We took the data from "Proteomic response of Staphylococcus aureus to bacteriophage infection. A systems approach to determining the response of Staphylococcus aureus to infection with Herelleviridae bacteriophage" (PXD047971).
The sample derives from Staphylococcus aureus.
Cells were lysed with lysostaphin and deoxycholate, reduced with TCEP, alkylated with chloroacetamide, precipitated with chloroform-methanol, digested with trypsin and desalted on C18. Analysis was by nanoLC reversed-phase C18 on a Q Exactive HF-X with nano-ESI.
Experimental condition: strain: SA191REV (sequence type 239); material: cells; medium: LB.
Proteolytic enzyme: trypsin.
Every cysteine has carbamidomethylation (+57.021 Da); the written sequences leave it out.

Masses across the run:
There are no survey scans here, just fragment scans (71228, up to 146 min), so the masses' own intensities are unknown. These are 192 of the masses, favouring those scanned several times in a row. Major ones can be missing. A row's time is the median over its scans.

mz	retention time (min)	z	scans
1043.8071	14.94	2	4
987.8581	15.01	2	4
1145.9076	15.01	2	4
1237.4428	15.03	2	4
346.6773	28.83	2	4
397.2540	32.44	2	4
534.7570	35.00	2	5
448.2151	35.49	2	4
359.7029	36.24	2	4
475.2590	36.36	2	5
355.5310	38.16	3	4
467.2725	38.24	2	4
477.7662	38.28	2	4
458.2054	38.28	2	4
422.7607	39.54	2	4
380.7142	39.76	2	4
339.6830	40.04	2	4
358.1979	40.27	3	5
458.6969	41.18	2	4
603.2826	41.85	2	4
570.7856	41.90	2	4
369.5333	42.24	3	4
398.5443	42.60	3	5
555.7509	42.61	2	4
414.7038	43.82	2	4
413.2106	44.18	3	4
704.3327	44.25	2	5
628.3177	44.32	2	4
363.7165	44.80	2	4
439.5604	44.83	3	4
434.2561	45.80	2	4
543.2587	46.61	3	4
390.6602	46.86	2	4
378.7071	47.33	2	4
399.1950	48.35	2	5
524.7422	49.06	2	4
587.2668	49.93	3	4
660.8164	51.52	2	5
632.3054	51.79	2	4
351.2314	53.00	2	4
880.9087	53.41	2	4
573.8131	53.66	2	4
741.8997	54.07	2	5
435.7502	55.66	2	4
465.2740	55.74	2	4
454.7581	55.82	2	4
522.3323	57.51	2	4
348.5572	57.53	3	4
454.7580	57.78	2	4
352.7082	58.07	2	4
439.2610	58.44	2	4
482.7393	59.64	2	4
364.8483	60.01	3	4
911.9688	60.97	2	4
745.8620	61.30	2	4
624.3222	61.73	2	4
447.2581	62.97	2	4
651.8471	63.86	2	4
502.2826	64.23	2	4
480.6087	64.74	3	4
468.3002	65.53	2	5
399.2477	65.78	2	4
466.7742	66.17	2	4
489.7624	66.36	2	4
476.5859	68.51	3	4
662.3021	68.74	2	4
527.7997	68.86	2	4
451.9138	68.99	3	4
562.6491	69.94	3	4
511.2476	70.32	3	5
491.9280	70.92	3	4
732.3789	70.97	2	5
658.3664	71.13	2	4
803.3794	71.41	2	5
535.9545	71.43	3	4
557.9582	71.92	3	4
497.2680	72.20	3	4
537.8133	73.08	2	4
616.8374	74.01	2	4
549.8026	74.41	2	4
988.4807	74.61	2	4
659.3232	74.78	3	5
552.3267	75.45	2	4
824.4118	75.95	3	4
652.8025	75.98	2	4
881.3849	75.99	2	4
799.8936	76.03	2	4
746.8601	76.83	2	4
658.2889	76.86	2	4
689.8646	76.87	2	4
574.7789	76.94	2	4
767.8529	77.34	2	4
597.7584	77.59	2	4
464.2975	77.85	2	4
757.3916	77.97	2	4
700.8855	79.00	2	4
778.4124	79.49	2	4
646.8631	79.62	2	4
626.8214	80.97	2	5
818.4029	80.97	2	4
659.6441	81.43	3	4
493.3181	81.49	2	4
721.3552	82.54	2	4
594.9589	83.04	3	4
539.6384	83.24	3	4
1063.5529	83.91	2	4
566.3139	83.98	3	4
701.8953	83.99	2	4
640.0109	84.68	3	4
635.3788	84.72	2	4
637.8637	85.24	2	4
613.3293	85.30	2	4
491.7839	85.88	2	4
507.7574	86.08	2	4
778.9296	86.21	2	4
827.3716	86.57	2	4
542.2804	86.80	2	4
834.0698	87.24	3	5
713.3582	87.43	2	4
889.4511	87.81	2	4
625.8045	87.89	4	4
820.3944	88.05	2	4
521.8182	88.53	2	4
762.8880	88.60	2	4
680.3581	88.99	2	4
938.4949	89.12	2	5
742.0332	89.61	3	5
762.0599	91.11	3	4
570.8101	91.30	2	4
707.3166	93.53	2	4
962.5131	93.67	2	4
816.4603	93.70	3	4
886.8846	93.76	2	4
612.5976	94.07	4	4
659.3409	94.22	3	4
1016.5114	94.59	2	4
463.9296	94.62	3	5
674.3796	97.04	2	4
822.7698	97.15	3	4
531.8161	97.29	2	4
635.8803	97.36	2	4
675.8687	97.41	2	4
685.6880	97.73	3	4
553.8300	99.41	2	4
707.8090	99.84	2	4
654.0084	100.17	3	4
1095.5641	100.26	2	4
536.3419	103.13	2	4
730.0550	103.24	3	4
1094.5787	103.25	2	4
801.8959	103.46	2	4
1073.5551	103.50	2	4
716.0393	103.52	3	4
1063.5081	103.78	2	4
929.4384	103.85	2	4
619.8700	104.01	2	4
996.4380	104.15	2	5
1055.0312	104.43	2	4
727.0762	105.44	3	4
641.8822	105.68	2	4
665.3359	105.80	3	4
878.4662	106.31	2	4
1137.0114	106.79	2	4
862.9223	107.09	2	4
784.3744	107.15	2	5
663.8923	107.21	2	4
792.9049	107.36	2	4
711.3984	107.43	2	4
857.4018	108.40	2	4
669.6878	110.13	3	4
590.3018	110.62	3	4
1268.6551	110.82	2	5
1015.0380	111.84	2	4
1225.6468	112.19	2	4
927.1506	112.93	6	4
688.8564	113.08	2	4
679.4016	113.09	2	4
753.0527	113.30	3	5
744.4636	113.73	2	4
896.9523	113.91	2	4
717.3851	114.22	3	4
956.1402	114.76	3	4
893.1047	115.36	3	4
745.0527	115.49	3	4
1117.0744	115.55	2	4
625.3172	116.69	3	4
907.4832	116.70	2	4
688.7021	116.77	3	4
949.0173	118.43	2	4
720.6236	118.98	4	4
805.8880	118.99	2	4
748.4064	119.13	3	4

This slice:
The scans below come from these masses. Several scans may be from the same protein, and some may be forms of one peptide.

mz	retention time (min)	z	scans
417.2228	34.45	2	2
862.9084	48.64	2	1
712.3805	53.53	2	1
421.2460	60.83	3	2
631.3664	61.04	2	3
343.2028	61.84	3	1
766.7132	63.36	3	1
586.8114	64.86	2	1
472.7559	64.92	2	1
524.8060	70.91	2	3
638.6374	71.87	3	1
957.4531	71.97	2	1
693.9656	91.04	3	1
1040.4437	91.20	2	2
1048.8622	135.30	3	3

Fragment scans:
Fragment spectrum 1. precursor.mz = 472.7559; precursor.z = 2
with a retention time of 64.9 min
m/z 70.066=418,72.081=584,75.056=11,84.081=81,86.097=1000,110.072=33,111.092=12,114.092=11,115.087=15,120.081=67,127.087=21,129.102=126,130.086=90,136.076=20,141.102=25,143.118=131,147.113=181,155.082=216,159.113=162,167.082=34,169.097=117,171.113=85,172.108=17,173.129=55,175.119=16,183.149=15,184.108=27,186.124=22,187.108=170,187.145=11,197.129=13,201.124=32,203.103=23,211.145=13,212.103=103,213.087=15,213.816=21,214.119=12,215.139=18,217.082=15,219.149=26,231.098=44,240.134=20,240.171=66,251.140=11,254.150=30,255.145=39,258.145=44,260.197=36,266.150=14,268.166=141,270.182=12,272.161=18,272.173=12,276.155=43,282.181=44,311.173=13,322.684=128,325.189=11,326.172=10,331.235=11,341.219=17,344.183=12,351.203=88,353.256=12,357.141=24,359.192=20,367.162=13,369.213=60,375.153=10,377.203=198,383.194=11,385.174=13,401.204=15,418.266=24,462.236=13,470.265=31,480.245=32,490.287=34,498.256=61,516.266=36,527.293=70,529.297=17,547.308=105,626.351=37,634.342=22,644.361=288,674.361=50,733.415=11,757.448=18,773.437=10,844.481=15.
Explained peaks: 70.066 imm P, 72.081 imm V, 84.081 imm K-NH3, 86.097 imm L/I, 129.102 y1-H2O, 130.086 y1-NH3, 147.113 y1, 159.113 internal-VS-CO, 169.097 internal-VS-H2O, 184.108 a2, 186.124 internal-NV-CO, 187.108 internal-VS, 201.124 y4-NH3++, 212.103 b2, 214.119 internal-NV, 217.082 internal-SE, 254.150 internal-SAL-H2O, 260.197 y2, 272.161 internal-SAL, 311.173 b3, 331.235 y3, 375.153 internal-SESA, 401.204 internal-ESAL, 418.266 y4, 529.297 y5-H2O, 547.308 y5, 634.342 y6, 733.415 y7
Top candidate: PNVSESALK (probable, 90%)

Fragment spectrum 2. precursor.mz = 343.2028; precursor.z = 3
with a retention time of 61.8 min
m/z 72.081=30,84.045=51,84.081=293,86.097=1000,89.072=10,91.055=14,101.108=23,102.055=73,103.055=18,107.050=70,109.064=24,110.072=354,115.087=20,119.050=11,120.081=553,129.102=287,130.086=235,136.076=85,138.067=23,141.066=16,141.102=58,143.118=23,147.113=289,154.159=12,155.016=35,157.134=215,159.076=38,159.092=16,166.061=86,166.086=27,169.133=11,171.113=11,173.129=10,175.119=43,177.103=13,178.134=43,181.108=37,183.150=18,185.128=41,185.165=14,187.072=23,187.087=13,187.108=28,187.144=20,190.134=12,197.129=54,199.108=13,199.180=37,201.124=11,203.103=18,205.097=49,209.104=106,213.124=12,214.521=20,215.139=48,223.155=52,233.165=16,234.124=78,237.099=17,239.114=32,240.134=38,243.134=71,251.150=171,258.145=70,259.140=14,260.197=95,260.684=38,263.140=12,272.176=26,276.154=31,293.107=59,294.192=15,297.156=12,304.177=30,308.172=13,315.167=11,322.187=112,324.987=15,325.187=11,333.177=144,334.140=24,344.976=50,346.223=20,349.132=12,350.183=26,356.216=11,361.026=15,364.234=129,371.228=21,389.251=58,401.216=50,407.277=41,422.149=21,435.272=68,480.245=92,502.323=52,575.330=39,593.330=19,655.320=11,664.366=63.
Explained peaks: 84.045 imm E-H2O, 84.081 imm K-NH3, 86.097 imm L/I, 101.108 imm K, 102.055 imm E, 110.072 imm H, 120.081 imm F, 129.102 y1-H2O, 130.086 y1-NH3, 147.113 y1, 157.134 internal-AI-CO, 159.076 internal-GE-CO, 177.103 internal-FG-CO, 181.108 internal-HA-CO, 185.128 internal-AI, 187.072 internal-GE, 199.180 a2, 205.097 internal-FG, 209.104 internal-HA, 223.155 internal-LH-CO, 251.150 internal-LH, 258.145 y2-H2O, 276.154 y2, 315.167 y3-H2O, 322.187 internal-LHA, 333.177 y3, 334.140 internal-FGE, 346.223 b3-H2O, 364.234 b3, 401.216 y7++, 407.277 a4, 435.272 b4, 480.245 y4, 593.330 y5, 664.366 y6
Top candidate: LLHAIFGEK (confident, 99%)

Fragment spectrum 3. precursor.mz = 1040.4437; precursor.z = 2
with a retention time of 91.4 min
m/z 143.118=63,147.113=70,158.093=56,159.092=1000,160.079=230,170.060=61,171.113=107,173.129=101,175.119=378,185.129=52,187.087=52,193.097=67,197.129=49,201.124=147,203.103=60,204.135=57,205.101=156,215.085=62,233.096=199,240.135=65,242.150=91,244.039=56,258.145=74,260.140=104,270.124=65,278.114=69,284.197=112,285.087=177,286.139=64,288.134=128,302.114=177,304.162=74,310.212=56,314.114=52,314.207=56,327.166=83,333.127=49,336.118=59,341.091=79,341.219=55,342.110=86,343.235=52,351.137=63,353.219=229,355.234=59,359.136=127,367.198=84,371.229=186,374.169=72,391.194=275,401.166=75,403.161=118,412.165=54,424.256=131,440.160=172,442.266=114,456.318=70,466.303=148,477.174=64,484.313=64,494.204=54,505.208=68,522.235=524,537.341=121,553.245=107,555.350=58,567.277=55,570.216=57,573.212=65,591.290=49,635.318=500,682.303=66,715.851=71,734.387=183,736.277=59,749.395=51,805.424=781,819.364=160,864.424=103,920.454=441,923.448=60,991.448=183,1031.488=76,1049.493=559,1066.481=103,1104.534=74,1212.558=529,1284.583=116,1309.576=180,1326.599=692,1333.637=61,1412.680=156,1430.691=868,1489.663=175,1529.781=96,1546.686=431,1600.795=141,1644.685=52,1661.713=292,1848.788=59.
Explained peaks: 143.118 internal-AV-CO, 158.093 y1-NH3, 159.092 imm W, 171.113 internal-AV, 175.119 y1, 205.101 a2, 215.085 b2-H2O, 233.096 b2, 260.140 internal-TW-CO, 270.124 internal-TW-H2O, 278.114 internal-YN, 284.197 internal-AVI, 286.139 internal-DAV, 288.134 internal-TW, 302.114 internal-WD, 304.162 y2, 336.118 internal-DGY, 359.136 internal-WDG, 374.169 y3-NH3, 391.194 y3, 401.166 b3-H2O, 403.161 internal-TWD, 505.208 y4-NH3, 522.235 y4, 570.216 internal-YNYE, 573.212 b5-H2O, 635.318 y5, 734.387 y6, 736.277 b6-H2O, 805.424 y7, 920.454 y8, 1031.488 y9-H2O, 1049.493 y9, 1212.558 y10, 1309.576 y11-NH3, 1326.599 y11, 1489.663 y12, 1546.686 y13, 1644.685 y14-NH3, 1661.713 y14
Top candidate: MTWDGYNYEDAVIMSER (confident, 99%)

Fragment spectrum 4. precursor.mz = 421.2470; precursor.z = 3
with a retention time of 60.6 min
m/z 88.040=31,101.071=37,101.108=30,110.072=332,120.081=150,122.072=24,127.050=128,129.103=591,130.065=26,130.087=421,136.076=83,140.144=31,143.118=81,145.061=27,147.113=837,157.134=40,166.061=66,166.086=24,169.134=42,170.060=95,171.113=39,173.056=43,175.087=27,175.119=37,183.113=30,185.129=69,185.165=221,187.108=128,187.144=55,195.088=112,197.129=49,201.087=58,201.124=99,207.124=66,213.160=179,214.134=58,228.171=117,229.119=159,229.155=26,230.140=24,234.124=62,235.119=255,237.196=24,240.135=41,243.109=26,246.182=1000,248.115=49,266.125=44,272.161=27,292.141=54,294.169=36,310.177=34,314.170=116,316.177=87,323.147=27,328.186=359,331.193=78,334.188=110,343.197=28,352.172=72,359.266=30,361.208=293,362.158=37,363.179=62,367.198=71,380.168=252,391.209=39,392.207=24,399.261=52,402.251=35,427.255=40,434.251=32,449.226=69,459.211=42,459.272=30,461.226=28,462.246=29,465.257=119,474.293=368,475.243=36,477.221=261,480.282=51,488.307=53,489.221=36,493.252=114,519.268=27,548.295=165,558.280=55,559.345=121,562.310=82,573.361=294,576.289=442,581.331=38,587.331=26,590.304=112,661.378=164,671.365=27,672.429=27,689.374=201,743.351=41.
Explained peaks: 88.040 imm D, 101.108 imm K, 110.072 imm H, 129.103 y1-H2O, 130.087 y1-NH3, 143.118 internal-GI-CO, 147.113 y1, 169.134 a2, 171.113 internal-GI, 185.165 internal-IV-CO, 195.088 internal-HG, 197.129 b2, 201.124 internal-LD-CO, 207.124 internal-PH-CO, 213.160 internal-IV, 228.171 y2-H2O, 229.119 internal-LD, 229.155 y2-NH3, 235.119 internal-PH, 243.109 internal-GAGG, 246.182 y2, 266.125 internal-HGA, 292.141 internal-PHG, 316.177 b3-H2O, 323.147 internal-HGAG, 328.186 internal-VLD, 334.188 b3, 343.197 y3-H2O, 361.208 y3, 363.179 internal-PHGA, 391.209 b4, 427.255 internal-VLDV, 434.251 a5, 462.246 b5, 474.293 y4, 477.221 internal-PHGAGG, 519.268 b6, 548.295 a7, 558.280 b7-H2O, 573.361 y5, 576.289 b7, 661.378 a8, 671.365 b8-H2O, 689.374 b8
Top candidate: VPHGAGGIVLDVK (confident, 99%)

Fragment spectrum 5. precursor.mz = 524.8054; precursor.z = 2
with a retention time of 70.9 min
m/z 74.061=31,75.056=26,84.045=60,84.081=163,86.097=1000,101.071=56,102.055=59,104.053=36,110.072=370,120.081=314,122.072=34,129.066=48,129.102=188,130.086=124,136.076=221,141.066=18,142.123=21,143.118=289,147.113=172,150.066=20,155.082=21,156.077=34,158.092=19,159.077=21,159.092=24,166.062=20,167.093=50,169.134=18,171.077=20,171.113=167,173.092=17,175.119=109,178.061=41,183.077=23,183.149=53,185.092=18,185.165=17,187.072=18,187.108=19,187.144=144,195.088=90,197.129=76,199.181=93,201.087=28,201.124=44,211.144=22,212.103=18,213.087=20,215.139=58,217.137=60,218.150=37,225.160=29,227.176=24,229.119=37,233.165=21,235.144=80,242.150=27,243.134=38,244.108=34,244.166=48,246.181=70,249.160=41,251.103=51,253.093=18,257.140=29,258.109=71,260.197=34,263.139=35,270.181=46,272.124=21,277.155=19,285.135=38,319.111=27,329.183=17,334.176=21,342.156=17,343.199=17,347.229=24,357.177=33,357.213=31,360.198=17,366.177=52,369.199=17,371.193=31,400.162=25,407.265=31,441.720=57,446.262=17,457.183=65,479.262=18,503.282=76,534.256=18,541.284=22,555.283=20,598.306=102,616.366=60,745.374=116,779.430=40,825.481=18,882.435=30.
Explained peaks: 84.045 imm E-H2O, 84.081 imm K-NH3, 86.097 imm L/I, 102.055 imm E, 129.102 y1-H2O, 130.086 y1-NH3, 136.076 imm Y, 143.118 a2, 147.113 y1, 171.113 b2, 242.150 internal-IGA, 246.181 y2, 258.109 internal-GAE, 270.181 b3, 334.176 internal-YIG, 357.177 internal-GAEV, 357.213 y3-H2O, 371.193 internal-IGAE, 446.262 y4, 503.282 y5, 616.366 y6, 779.430 y7
Top candidate: GIVYIGAEVK (confident, 99%)

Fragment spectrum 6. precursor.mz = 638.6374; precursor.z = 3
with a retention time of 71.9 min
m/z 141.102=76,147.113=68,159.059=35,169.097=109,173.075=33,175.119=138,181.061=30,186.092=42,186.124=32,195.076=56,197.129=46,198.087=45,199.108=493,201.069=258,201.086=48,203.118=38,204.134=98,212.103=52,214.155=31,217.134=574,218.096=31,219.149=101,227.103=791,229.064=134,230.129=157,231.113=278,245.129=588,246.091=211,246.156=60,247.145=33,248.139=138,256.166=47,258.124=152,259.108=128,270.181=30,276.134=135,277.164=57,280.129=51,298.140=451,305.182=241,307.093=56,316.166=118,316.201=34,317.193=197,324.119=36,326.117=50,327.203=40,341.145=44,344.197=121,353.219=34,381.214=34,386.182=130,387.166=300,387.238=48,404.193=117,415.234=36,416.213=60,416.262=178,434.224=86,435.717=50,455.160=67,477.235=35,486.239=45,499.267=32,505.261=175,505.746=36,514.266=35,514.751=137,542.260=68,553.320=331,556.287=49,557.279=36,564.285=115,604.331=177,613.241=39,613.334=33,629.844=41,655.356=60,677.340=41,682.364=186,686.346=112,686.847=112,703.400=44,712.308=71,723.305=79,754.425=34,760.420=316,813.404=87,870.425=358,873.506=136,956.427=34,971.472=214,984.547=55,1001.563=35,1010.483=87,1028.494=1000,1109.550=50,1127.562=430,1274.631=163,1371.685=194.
Explained peaks: 175.119 y1, 218.096 a2, 229.064 b2-NH3, 246.091 b2, 246.156 y2, 277.164 y5++, 280.129 internal-PEA-H2O, 298.140 internal-PEA, 316.166 internal-APF, 317.193 y3, 326.117 b3-NH3, 341.145 internal-NPE, 344.197 internal-PFV, 415.234 internal-APFV, 416.262 y4, 435.717 y8++, 455.160 b4-NH3, 477.235 y9-H2O++, 486.239 y9++, 505.746 y10-H2O++, 514.751 y10++, 542.260 internal-PEAPF, 553.320 y5, 564.285 y11++, 677.340 y13-H2O++, 682.364 y6, 686.346 y13++, 686.847 y13++ M+1, 813.404 y7, 870.425 y8, 971.472 y9, 1010.483 y10-H2O, 1028.494 y10, 1109.550 y11-H2O, 1127.562 y11, 1274.631 y12, 1371.685 y13
Top candidate: MNPEAPFVGTGMEHVAAR (confident, 99%)

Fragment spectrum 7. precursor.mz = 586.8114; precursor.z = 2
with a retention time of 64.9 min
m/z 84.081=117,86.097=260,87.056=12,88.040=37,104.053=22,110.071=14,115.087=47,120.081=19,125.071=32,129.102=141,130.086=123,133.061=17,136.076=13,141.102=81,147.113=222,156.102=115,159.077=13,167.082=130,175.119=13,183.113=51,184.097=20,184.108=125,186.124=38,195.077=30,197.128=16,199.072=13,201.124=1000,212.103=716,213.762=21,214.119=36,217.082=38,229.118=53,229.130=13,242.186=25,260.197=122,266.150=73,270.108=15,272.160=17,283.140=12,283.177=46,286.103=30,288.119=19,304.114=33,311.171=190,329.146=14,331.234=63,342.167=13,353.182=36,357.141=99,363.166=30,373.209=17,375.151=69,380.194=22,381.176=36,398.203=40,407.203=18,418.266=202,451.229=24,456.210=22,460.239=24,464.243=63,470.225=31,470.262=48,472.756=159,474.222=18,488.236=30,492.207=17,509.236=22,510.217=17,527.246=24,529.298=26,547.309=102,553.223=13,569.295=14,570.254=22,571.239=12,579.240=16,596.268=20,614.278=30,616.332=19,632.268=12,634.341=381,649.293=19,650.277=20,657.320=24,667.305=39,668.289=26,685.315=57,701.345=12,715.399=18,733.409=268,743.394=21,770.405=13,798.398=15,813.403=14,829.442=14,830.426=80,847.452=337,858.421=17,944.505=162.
Compared with scan 1, this peptide measures about 228.11 Da heavier. The peaks in common include that scan's y1, y2, y3, y4, y5, y6 and y7.
Explained peaks: 84.081 imm K-NH3, 86.097 imm L/I, 87.056 imm N, 88.040 a1, 129.102 y1-H2O, 130.086 y1-NH3, 147.113 y1, 159.077 internal-SA, 184.108 internal-PN-CO, 186.124 internal-NV-CO, 199.072 internal-SE-H2O, 201.124 a2, 212.103 internal-PN, 214.119 internal-NV, 217.082 internal-SE, 229.118 b2, 242.186 y2-H2O, 260.197 y2, 270.108 internal-ESA-H2O, 272.160 internal-SAL, 286.103 internal-SES-H2O, 288.119 internal-ESA, 304.114 internal-SES, 311.171 internal-PNV, 331.234 y3, 375.151 internal-SESA, 398.203 internal-PNVS, 418.266 y4, 464.243 y9-NH3++, 472.756 y9++, 527.246 internal-PNVSE, 529.298 y10++, 547.309 y5, 614.278 internal-PNVSES, 616.332 y6-H2O, 634.341 y6, 715.399 y7-H2O, 733.409 y7, 829.442 y8-H2O, 830.426 y8-NH3, 847.452 y8, 944.505 y9
Top candidate: DIPNVSESALK (confident, 99%)

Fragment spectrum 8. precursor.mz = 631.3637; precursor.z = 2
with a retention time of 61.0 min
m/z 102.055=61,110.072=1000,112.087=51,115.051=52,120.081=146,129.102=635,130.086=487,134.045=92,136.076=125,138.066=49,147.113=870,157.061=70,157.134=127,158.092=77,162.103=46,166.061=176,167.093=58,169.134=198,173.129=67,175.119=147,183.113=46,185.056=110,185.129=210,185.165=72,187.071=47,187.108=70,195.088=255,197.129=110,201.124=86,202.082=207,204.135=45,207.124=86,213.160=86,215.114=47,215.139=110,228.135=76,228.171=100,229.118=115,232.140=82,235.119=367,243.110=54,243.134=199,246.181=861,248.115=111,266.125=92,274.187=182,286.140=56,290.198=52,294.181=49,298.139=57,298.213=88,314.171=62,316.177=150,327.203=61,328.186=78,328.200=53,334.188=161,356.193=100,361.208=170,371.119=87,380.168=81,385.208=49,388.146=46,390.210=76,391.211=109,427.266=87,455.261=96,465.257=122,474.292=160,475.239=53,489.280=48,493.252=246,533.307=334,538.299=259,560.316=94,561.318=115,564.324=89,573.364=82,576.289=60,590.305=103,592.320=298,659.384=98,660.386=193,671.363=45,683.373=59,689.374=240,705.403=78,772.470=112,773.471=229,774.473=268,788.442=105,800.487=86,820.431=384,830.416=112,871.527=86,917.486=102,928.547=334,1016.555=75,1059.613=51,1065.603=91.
The same neutral mass as scan 4, in a different charge state and at about the same time. The peaks in common include scan 4's b4, b7, b8, y1, y2, y3, y4 and y5.
Explained peaks: 110.072 imm H, 129.102 y1-H2O, 130.086 y1-NH3, 147.113 y1, 169.134 a2, 197.129 b2, 228.135 internal-GGI, 228.171 y2-H2O, 243.110 internal-GAGG, 246.181 y2, 266.125 internal-HGA, 316.177 b3-H2O, 327.203 internal-GGIV, 328.186 internal-VLD, 334.188 b3, 361.208 y3, 391.211 b4, 427.266 y9-H2O++, 474.292 y4, 533.307 y11++, 573.364 y5, 576.289 b7, 671.363 b8-H2O, 689.374 b8, 788.442 b9, 800.487 y8, 871.527 y9, 928.547 y10, 1016.555 b11, 1065.603 y11
Top candidate: VPHGAGGIVLDVK (probable, 90%)
Apparently also in the isolation window: SNEGVIVAVGTGR, charge 2, m/z 629.84; its peaks: 175.119 y1, 202.082 b2, 232.140 y2, 388.146 b4, 390.210 y4, 489.280 y5, 560.316 y6, 659.384 y7, 772.470 y8

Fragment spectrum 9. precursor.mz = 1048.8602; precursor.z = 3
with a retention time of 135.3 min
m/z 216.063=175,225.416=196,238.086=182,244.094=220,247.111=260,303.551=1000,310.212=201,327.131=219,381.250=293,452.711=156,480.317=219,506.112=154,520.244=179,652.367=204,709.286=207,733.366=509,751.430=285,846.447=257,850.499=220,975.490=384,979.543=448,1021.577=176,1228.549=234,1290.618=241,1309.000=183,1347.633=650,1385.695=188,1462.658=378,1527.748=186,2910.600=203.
Explained peaks: 244.094 internal-NE, 310.212 b3, 381.250 b4, 480.317 b5, 652.367 b7, 733.366 y7, 751.430 b8, 846.447 y8, 850.499 b9, 975.490 y9, 979.543 b10, 1290.618 y12, 1347.633 y13, 1385.695 b13, 1462.658 y14
Top candidate: PIVAVGDVVEYNEILADGPSMELGEMALGR (probable, 90%)

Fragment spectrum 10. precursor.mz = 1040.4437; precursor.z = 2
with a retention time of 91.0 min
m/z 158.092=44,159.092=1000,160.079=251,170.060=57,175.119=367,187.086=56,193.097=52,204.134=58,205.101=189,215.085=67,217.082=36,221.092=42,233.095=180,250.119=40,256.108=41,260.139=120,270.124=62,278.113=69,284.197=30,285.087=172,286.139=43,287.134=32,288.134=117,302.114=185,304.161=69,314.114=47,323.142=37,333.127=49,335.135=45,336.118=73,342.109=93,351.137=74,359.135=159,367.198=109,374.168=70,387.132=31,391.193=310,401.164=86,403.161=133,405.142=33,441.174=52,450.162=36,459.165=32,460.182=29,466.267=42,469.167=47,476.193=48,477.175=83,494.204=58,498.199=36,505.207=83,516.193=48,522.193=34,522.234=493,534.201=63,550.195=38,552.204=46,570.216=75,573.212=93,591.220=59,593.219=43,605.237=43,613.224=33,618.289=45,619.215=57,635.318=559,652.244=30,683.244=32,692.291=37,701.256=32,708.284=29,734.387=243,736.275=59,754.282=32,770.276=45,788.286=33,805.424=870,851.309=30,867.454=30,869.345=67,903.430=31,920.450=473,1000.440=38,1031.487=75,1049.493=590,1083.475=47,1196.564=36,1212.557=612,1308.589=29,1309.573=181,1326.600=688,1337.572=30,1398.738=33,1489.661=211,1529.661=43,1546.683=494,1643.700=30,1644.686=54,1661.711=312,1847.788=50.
Same precursor as scan 3 and at about the same time. The peaks in common include that scan's y7, y8, y9, y10, y11, y12, y13 and y14.
Explained peaks: 158.092 y1-NH3, 159.092 imm W, 175.119 y1, 193.097 internal-GY-CO, 205.101 a2, 215.085 b2-H2O, 217.082 internal-SE, 221.092 internal-GY, 233.095 b2, 250.119 internal-YN-CO, 260.139 internal-TW-CO, 270.124 internal-TW-H2O, 278.113 internal-YN, 284.197 internal-AVI, 286.139 internal-DAV, 287.134 y2-NH3, 288.134 internal-TW, 302.114 internal-WD, 304.161 y2, 335.135 internal-GYN, 336.118 internal-DGY, 359.135 internal-WDG, 374.168 y3-NH3, 391.193 y3, 401.164 b3-H2O, 403.161 internal-TWD, 441.174 internal-YNY, 450.162 internal-DGYN, 460.182 internal-TWDG, 498.199 internal-GYNY, 505.207 y4-NH3, 516.193 b4-H2O, 522.234 y4, 534.201 b4, 570.216 internal-YNYE, 573.212 b5-H2O, 591.220 b5, 618.289 y5-NH3, 635.318 y5, 734.387 y6, 736.275 b6-H2O, 754.282 b6, 805.424 y7, 851.309 b7-NH3, 903.430 y8-NH3, 920.450 y8, 1031.487 y9-H2O, 1049.493 y9, 1212.557 y10, 1308.589 y11-H2O, 1309.573 y11-NH3, 1326.600 y11, 1489.661 y12, 1529.661 y13-NH3, 1546.683 y13, 1643.700 y14-H2O, 1644.686 y14-NH3, 1661.711 y14, 1847.788 y15
Top candidate: MTWDGYNYEDAVIMSER (confident, 99%)

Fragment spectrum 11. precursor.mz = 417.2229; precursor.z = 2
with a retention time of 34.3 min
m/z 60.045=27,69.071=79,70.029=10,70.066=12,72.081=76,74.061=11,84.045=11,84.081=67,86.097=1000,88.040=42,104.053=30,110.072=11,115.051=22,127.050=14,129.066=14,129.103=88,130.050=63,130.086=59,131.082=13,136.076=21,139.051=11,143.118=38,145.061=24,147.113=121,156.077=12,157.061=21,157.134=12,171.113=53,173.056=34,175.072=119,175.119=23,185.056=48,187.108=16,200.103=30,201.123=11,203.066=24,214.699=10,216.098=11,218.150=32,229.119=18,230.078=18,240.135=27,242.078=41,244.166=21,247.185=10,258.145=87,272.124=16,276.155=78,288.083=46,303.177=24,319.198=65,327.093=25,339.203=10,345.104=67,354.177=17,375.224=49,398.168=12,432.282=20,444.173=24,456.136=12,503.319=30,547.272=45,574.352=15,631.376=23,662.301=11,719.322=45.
Explained peaks: 60.045 imm S, 74.061 imm T, 84.081 imm K-NH3, 86.097 imm L/I, 88.040 a1, 127.050 internal-SG-H2O, 129.066 internal-GA, 129.103 y1-H2O, 130.086 y1-NH3, 145.061 internal-SG, 147.113 y1, 175.072 a2, 185.056 b2-H2O, 200.103 internal-GAA, 201.123 y2-NH3, 203.066 b2, 216.098 internal-SGA, 218.150 y2, 242.078 b3-H2O, 319.198 y3, 432.282 y4, 503.319 y5, 574.352 y6, 631.376 y7
Top candidate: DSGAAITAK (confident, 99%)
Apparently also in the isolation window: IGDGDVEK, charge 2, m/z 416.71; its peaks: 171.113 b2, 276.155 y2, 375.224 y3, 547.272 y5, 662.301 y6, 719.322 y7

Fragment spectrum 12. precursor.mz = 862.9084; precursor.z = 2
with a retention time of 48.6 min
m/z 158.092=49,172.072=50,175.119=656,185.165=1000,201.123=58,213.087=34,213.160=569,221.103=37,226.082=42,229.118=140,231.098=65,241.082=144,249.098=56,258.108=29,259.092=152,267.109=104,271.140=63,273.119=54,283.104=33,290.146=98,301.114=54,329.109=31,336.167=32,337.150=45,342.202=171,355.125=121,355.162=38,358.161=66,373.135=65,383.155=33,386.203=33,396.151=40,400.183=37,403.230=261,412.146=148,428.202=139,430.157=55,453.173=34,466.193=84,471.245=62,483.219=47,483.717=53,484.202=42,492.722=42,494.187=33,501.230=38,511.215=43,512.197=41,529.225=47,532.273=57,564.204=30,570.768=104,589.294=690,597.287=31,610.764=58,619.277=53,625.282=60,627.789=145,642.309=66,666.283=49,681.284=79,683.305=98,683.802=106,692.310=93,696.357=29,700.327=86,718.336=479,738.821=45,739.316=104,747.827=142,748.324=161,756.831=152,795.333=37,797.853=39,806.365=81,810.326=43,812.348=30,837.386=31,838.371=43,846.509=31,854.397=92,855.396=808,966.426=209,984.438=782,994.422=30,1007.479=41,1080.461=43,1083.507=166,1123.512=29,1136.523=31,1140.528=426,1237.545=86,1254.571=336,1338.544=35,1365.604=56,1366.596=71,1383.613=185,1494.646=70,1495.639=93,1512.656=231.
Explained peaks: 158.092 y1-NH3, 172.072 internal-NG, 175.119 y1, 185.165 a2, 201.123 internal-VE-CO, 213.160 b2, 229.118 internal-VE, 231.098 internal-EE-CO, 241.082 internal-EE-H2O, 249.098 internal-EH-H2O, 259.092 internal-EE, 267.109 internal-EH, 271.140 internal-NGV, 273.119 y2-NH3, 283.104 internal-ENG-H2O, 290.146 y2, 301.114 internal-ENG, 342.202 b3, 355.125 internal-EEN-H2O, 358.161 internal-VEE, 373.135 internal-EEN, 386.203 y3-NH3, 396.151 internal-EHE, 400.183 internal-ENGV, 403.230 y3, 428.202 y7++, 430.157 internal-EENG, 453.173 internal-EHEG, 471.245 b4, 483.717 y8-H2O++, 492.722 y8++, 532.273 y4, 570.768 y10++, 589.294 y5, 619.277 y11-NH3++, 625.282 b6-NH3, 627.789 y11++, 642.309 b6, 683.305 y12-H2O++, 683.802 y12-NH3++, 692.310 y12++, 700.327 y6-H2O, 718.336 y6, 747.827 y13-H2O++, 748.324 y13-NH3++, 756.831 y13++, 797.853 y14-NH3++, 806.365 y14++, 837.386 y7-H2O, 838.371 y7-NH3, 854.397 parent-NH3++, 855.396 y7, 966.426 y8-H2O, 984.438 y8, 1007.479 b9, 1083.507 y9, 1136.523 b10, 1140.528 y10, 1237.545 y11-NH3, 1254.571 y11, 1365.604 y12-H2O, 1366.596 y12-NH3, 1383.613 y12, 1494.646 y13-H2O, 1495.639 y13-NH3, 1512.656 y13
Top candidate: LVEENGVEHEGELDR (confident, 99%)

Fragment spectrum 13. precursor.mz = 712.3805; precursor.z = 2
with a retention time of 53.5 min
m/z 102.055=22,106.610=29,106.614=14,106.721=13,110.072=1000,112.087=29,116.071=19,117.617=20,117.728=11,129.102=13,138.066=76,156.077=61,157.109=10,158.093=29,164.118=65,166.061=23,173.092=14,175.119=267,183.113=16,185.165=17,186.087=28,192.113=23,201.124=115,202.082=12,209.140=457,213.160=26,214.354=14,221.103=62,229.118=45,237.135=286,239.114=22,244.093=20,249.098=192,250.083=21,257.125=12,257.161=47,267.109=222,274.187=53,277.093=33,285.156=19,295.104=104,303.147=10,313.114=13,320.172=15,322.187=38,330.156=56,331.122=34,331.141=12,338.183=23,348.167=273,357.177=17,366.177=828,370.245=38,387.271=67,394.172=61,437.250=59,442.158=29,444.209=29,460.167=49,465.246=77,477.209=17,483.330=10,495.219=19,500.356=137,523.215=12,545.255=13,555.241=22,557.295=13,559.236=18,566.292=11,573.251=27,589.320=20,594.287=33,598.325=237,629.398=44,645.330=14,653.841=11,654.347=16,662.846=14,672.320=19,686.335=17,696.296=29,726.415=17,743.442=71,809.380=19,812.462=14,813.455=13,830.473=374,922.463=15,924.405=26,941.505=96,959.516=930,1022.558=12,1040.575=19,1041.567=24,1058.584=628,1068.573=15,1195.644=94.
Explained peaks: 102.055 imm E, 110.072 imm H, 112.087 imm R-NH3, 157.109 y1-H2O, 158.093 y1-NH3, 175.119 y1, 185.165 internal-LV-CO, 201.124 a2, 202.082 internal-SN, 209.140 internal-HV-CO, 213.160 internal-LV, 229.118 b2, 237.135 internal-HV, 239.114 internal-EH-CO, 244.093 internal-NE, 249.098 internal-EH-H2O, 257.161 y2-NH3, 267.109 internal-EH, 274.187 y2, 313.114 internal-ESN-H2O, 331.122 internal-ESN, 338.183 a3, 348.167 b3-H2O, 357.177 internal-NEI, 366.177 b3, 370.245 y3-NH3, 387.271 y3, 437.250 a4, 444.209 internal-SNEI, 460.167 internal-ESNE, 465.246 b4, 483.330 y4-NH3, 495.219 internal-EHVE, 500.356 y4, 566.292 a5, 589.320 y10-H2O++, 594.287 b5, 598.325 y10++, 629.398 y5, 653.841 y11-H2O++, 654.347 y11-H2O++ M+1, 662.846 y11++, 726.415 y6-NH3, 743.442 y6, 812.462 y7-H2O, 830.473 y7, 924.405 b8, 941.505 y8-H2O, 959.516 y8, 1040.575 y9-H2O, 1041.567 y9-NH3, 1058.584 y9, 1195.644 y10
Top candidate: VEHVESNEILVR (confident, 99%)

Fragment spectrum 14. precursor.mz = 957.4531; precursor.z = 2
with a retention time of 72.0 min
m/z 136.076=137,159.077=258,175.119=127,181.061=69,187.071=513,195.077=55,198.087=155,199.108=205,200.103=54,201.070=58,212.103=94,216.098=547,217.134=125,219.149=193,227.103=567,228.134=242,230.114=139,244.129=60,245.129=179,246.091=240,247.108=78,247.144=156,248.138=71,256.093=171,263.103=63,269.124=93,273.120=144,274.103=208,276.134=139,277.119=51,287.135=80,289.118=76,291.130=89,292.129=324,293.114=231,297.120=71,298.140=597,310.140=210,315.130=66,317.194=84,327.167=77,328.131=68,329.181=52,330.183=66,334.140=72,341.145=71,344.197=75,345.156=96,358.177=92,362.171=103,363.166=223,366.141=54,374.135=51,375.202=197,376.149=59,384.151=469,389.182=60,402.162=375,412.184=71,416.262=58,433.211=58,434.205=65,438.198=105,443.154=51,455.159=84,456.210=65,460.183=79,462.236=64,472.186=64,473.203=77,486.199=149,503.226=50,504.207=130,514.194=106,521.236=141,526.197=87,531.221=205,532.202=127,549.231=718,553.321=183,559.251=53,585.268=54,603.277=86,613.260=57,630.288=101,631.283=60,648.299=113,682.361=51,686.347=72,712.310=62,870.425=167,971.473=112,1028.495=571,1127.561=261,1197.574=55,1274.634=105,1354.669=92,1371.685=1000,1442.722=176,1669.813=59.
Same neutral mass as scan 6, at another charge and at about the same time. Shared peaks include that scan's y6, y8, y9, y10, y11, y12, y13 and y13++.
Explained peaks: 175.119 y1, 198.087 internal-GTG-H2O, 216.098 internal-GTG, 246.091 b2, 298.140 internal-PEA, 317.194 y3, 341.145 internal-NPE, 344.197 internal-PFV, 412.184 internal-NPEA, 416.262 y4, 455.159 b4-NH3, 472.186 b4, 526.197 b5-NH3, 553.321 y5, 682.361 y6, 686.347 y13++, 870.425 y8, 971.473 y9, 1028.495 y10, 1127.561 y11, 1274.634 y12, 1354.669 y13-NH3, 1371.685 y13, 1442.722 y14
Top candidate: MNPEAPFVGTGMEHVAAR (confident, 99%)

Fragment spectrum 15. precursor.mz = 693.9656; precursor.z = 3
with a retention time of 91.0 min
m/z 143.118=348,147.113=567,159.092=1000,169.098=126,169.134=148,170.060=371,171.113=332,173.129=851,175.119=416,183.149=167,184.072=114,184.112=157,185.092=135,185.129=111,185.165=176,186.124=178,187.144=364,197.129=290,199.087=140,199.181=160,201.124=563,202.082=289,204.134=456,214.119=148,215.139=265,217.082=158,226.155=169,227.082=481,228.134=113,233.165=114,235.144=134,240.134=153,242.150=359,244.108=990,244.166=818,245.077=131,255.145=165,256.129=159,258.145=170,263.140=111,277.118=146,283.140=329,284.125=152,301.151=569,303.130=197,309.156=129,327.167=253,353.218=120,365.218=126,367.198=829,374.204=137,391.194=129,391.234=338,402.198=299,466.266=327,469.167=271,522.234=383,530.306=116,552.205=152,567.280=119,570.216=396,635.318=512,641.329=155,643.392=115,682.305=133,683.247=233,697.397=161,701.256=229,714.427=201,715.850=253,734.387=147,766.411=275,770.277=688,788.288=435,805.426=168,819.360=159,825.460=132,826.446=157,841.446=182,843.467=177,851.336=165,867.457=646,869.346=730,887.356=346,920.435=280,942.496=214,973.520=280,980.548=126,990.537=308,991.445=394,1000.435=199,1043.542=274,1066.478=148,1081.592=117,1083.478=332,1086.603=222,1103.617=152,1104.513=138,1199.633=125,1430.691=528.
The same neutral mass as scan 3, in a different charge state and at about the same time. Shared peaks include that scan's y1, y3, y4, y5, y6 and y7.
Explained peaks: 159.092 imm W, 175.119 y1, 309.156 y5-H2O++, 391.194 y3, 522.234 y4, 635.318 y5, 734.387 y6, 805.426 y7
Top candidate: MTWDGYNYEDAVIMSER (probable, 90%)

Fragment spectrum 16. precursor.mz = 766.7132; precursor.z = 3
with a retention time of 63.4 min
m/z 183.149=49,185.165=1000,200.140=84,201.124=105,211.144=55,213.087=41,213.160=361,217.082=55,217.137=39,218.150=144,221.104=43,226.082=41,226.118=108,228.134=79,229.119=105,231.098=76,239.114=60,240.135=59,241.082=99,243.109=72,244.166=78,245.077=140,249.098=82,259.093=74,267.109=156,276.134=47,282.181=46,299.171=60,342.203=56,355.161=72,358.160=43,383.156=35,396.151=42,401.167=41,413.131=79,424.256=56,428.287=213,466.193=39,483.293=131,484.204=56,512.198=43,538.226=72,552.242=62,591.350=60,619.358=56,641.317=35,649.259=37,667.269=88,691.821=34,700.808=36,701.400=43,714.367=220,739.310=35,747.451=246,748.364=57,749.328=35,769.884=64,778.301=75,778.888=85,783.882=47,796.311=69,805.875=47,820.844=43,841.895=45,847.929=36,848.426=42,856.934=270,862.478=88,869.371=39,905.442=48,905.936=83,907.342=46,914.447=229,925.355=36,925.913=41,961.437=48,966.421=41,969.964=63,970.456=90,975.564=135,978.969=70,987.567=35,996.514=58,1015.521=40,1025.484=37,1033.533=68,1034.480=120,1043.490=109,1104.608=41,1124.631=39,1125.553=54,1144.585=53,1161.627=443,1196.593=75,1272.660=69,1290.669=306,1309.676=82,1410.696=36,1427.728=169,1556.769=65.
Compared with scan 12, the neutral mass is about 573.32 Da heavier. Recurring here: scan 12's b2 and b3. Shifted by that mass, divided by the ion's charge: that scan's y11++ to 914.447 (y16++ here), y12++ to 978.969 (y17++ here), y13++ to 1043.490 (y18++ here).
Explained peaks: 183.149 internal-PL-CO, 185.165 a2, 200.140 y2-H2O, 201.124 y2-NH3, 211.144 internal-PL, 213.160 b2, 217.082 internal-EN[+0.9840]-CO, 218.150 y2, 229.119 internal-VE, 231.098 internal-EE-CO, 239.114 internal-EH-CO, 241.082 internal-EE-H2O, 245.077 internal-EN[+0.9840], 249.098 internal-EH-H2O, 259.093 internal-EE, 267.109 internal-EH, 282.181 internal-PLA, 342.203 b3, 358.160 internal-VEE, 396.151 internal-EHE, 401.167 internal-EN[+0.9840]GV, 428.287 y4, 591.350 y5, 714.367 y12++, 747.451 y6, 769.884 y13-H2O++, 778.888 y13++, 847.929 y15-H2O++, 848.426 y15-NH3++, 856.934 y15++, 862.478 y7, 905.442 y16-H2O++, 905.936 y16-NH3++, 914.447 y16++, 969.964 y17-H2O++, 970.456 y17-NH3++, 975.564 y8, 978.969 y17++, 1034.480 y18-H2O++, 1043.490 y18++, 1104.608 y9, 1161.627 y10, 1272.660 y11-H2O, 1290.669 y11, 1410.696 y12-NH3, 1427.728 y12, 1556.769 y13
Top candidate: LVEEN[+0.9840]GVEHEGELDRYPLAK (confident, 99%)

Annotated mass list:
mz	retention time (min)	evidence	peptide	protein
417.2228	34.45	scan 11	DSGAAITAK	rpoB
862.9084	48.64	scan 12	LVEENGVEHEGELDR	rpoB
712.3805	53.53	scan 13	VEHVESNEILVR	rpoB
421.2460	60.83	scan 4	VPHGAGGIVLDVK	rpoB
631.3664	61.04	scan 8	VPHGAGGIVLDVK	rpoB
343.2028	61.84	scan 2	LLHAIFGEK	rpoB
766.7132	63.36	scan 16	LVEEN[+0.9840]GVEHEGELDRYPLAK	rpoB
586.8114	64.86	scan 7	DIPNVSESALK	rpoB
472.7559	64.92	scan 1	PNVSESALK	rpoB
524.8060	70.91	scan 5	GIVYIGAEVK	rpoB
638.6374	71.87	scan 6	MNPEAPFVGTGMEHVAAR	rpoB
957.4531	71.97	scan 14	MNPEAPFVGTGMEHVAAR	rpoB
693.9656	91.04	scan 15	MTWDGYNYEDAVIMSER	rpoB
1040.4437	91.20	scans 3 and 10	MTWDGYNYEDAVIMSER	rpoB
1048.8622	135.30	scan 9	PIVAVGDVVEYNEILADGPSMELGEMALGR	rpoB

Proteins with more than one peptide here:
- Scans 1, 2, 3, 4, 5, 6, 7, 8, 9, 10, 11, 12, 13, 14, 15 and 16: 12 peptides of DNA-directed RNA polymerase subunit beta (rpoB, P60278). These scans cover residues 650-676, 681-692, 694-713, 727-756, 763-779, 811-821, 827-836, 859-867 and 878-890 of its 1183 residues.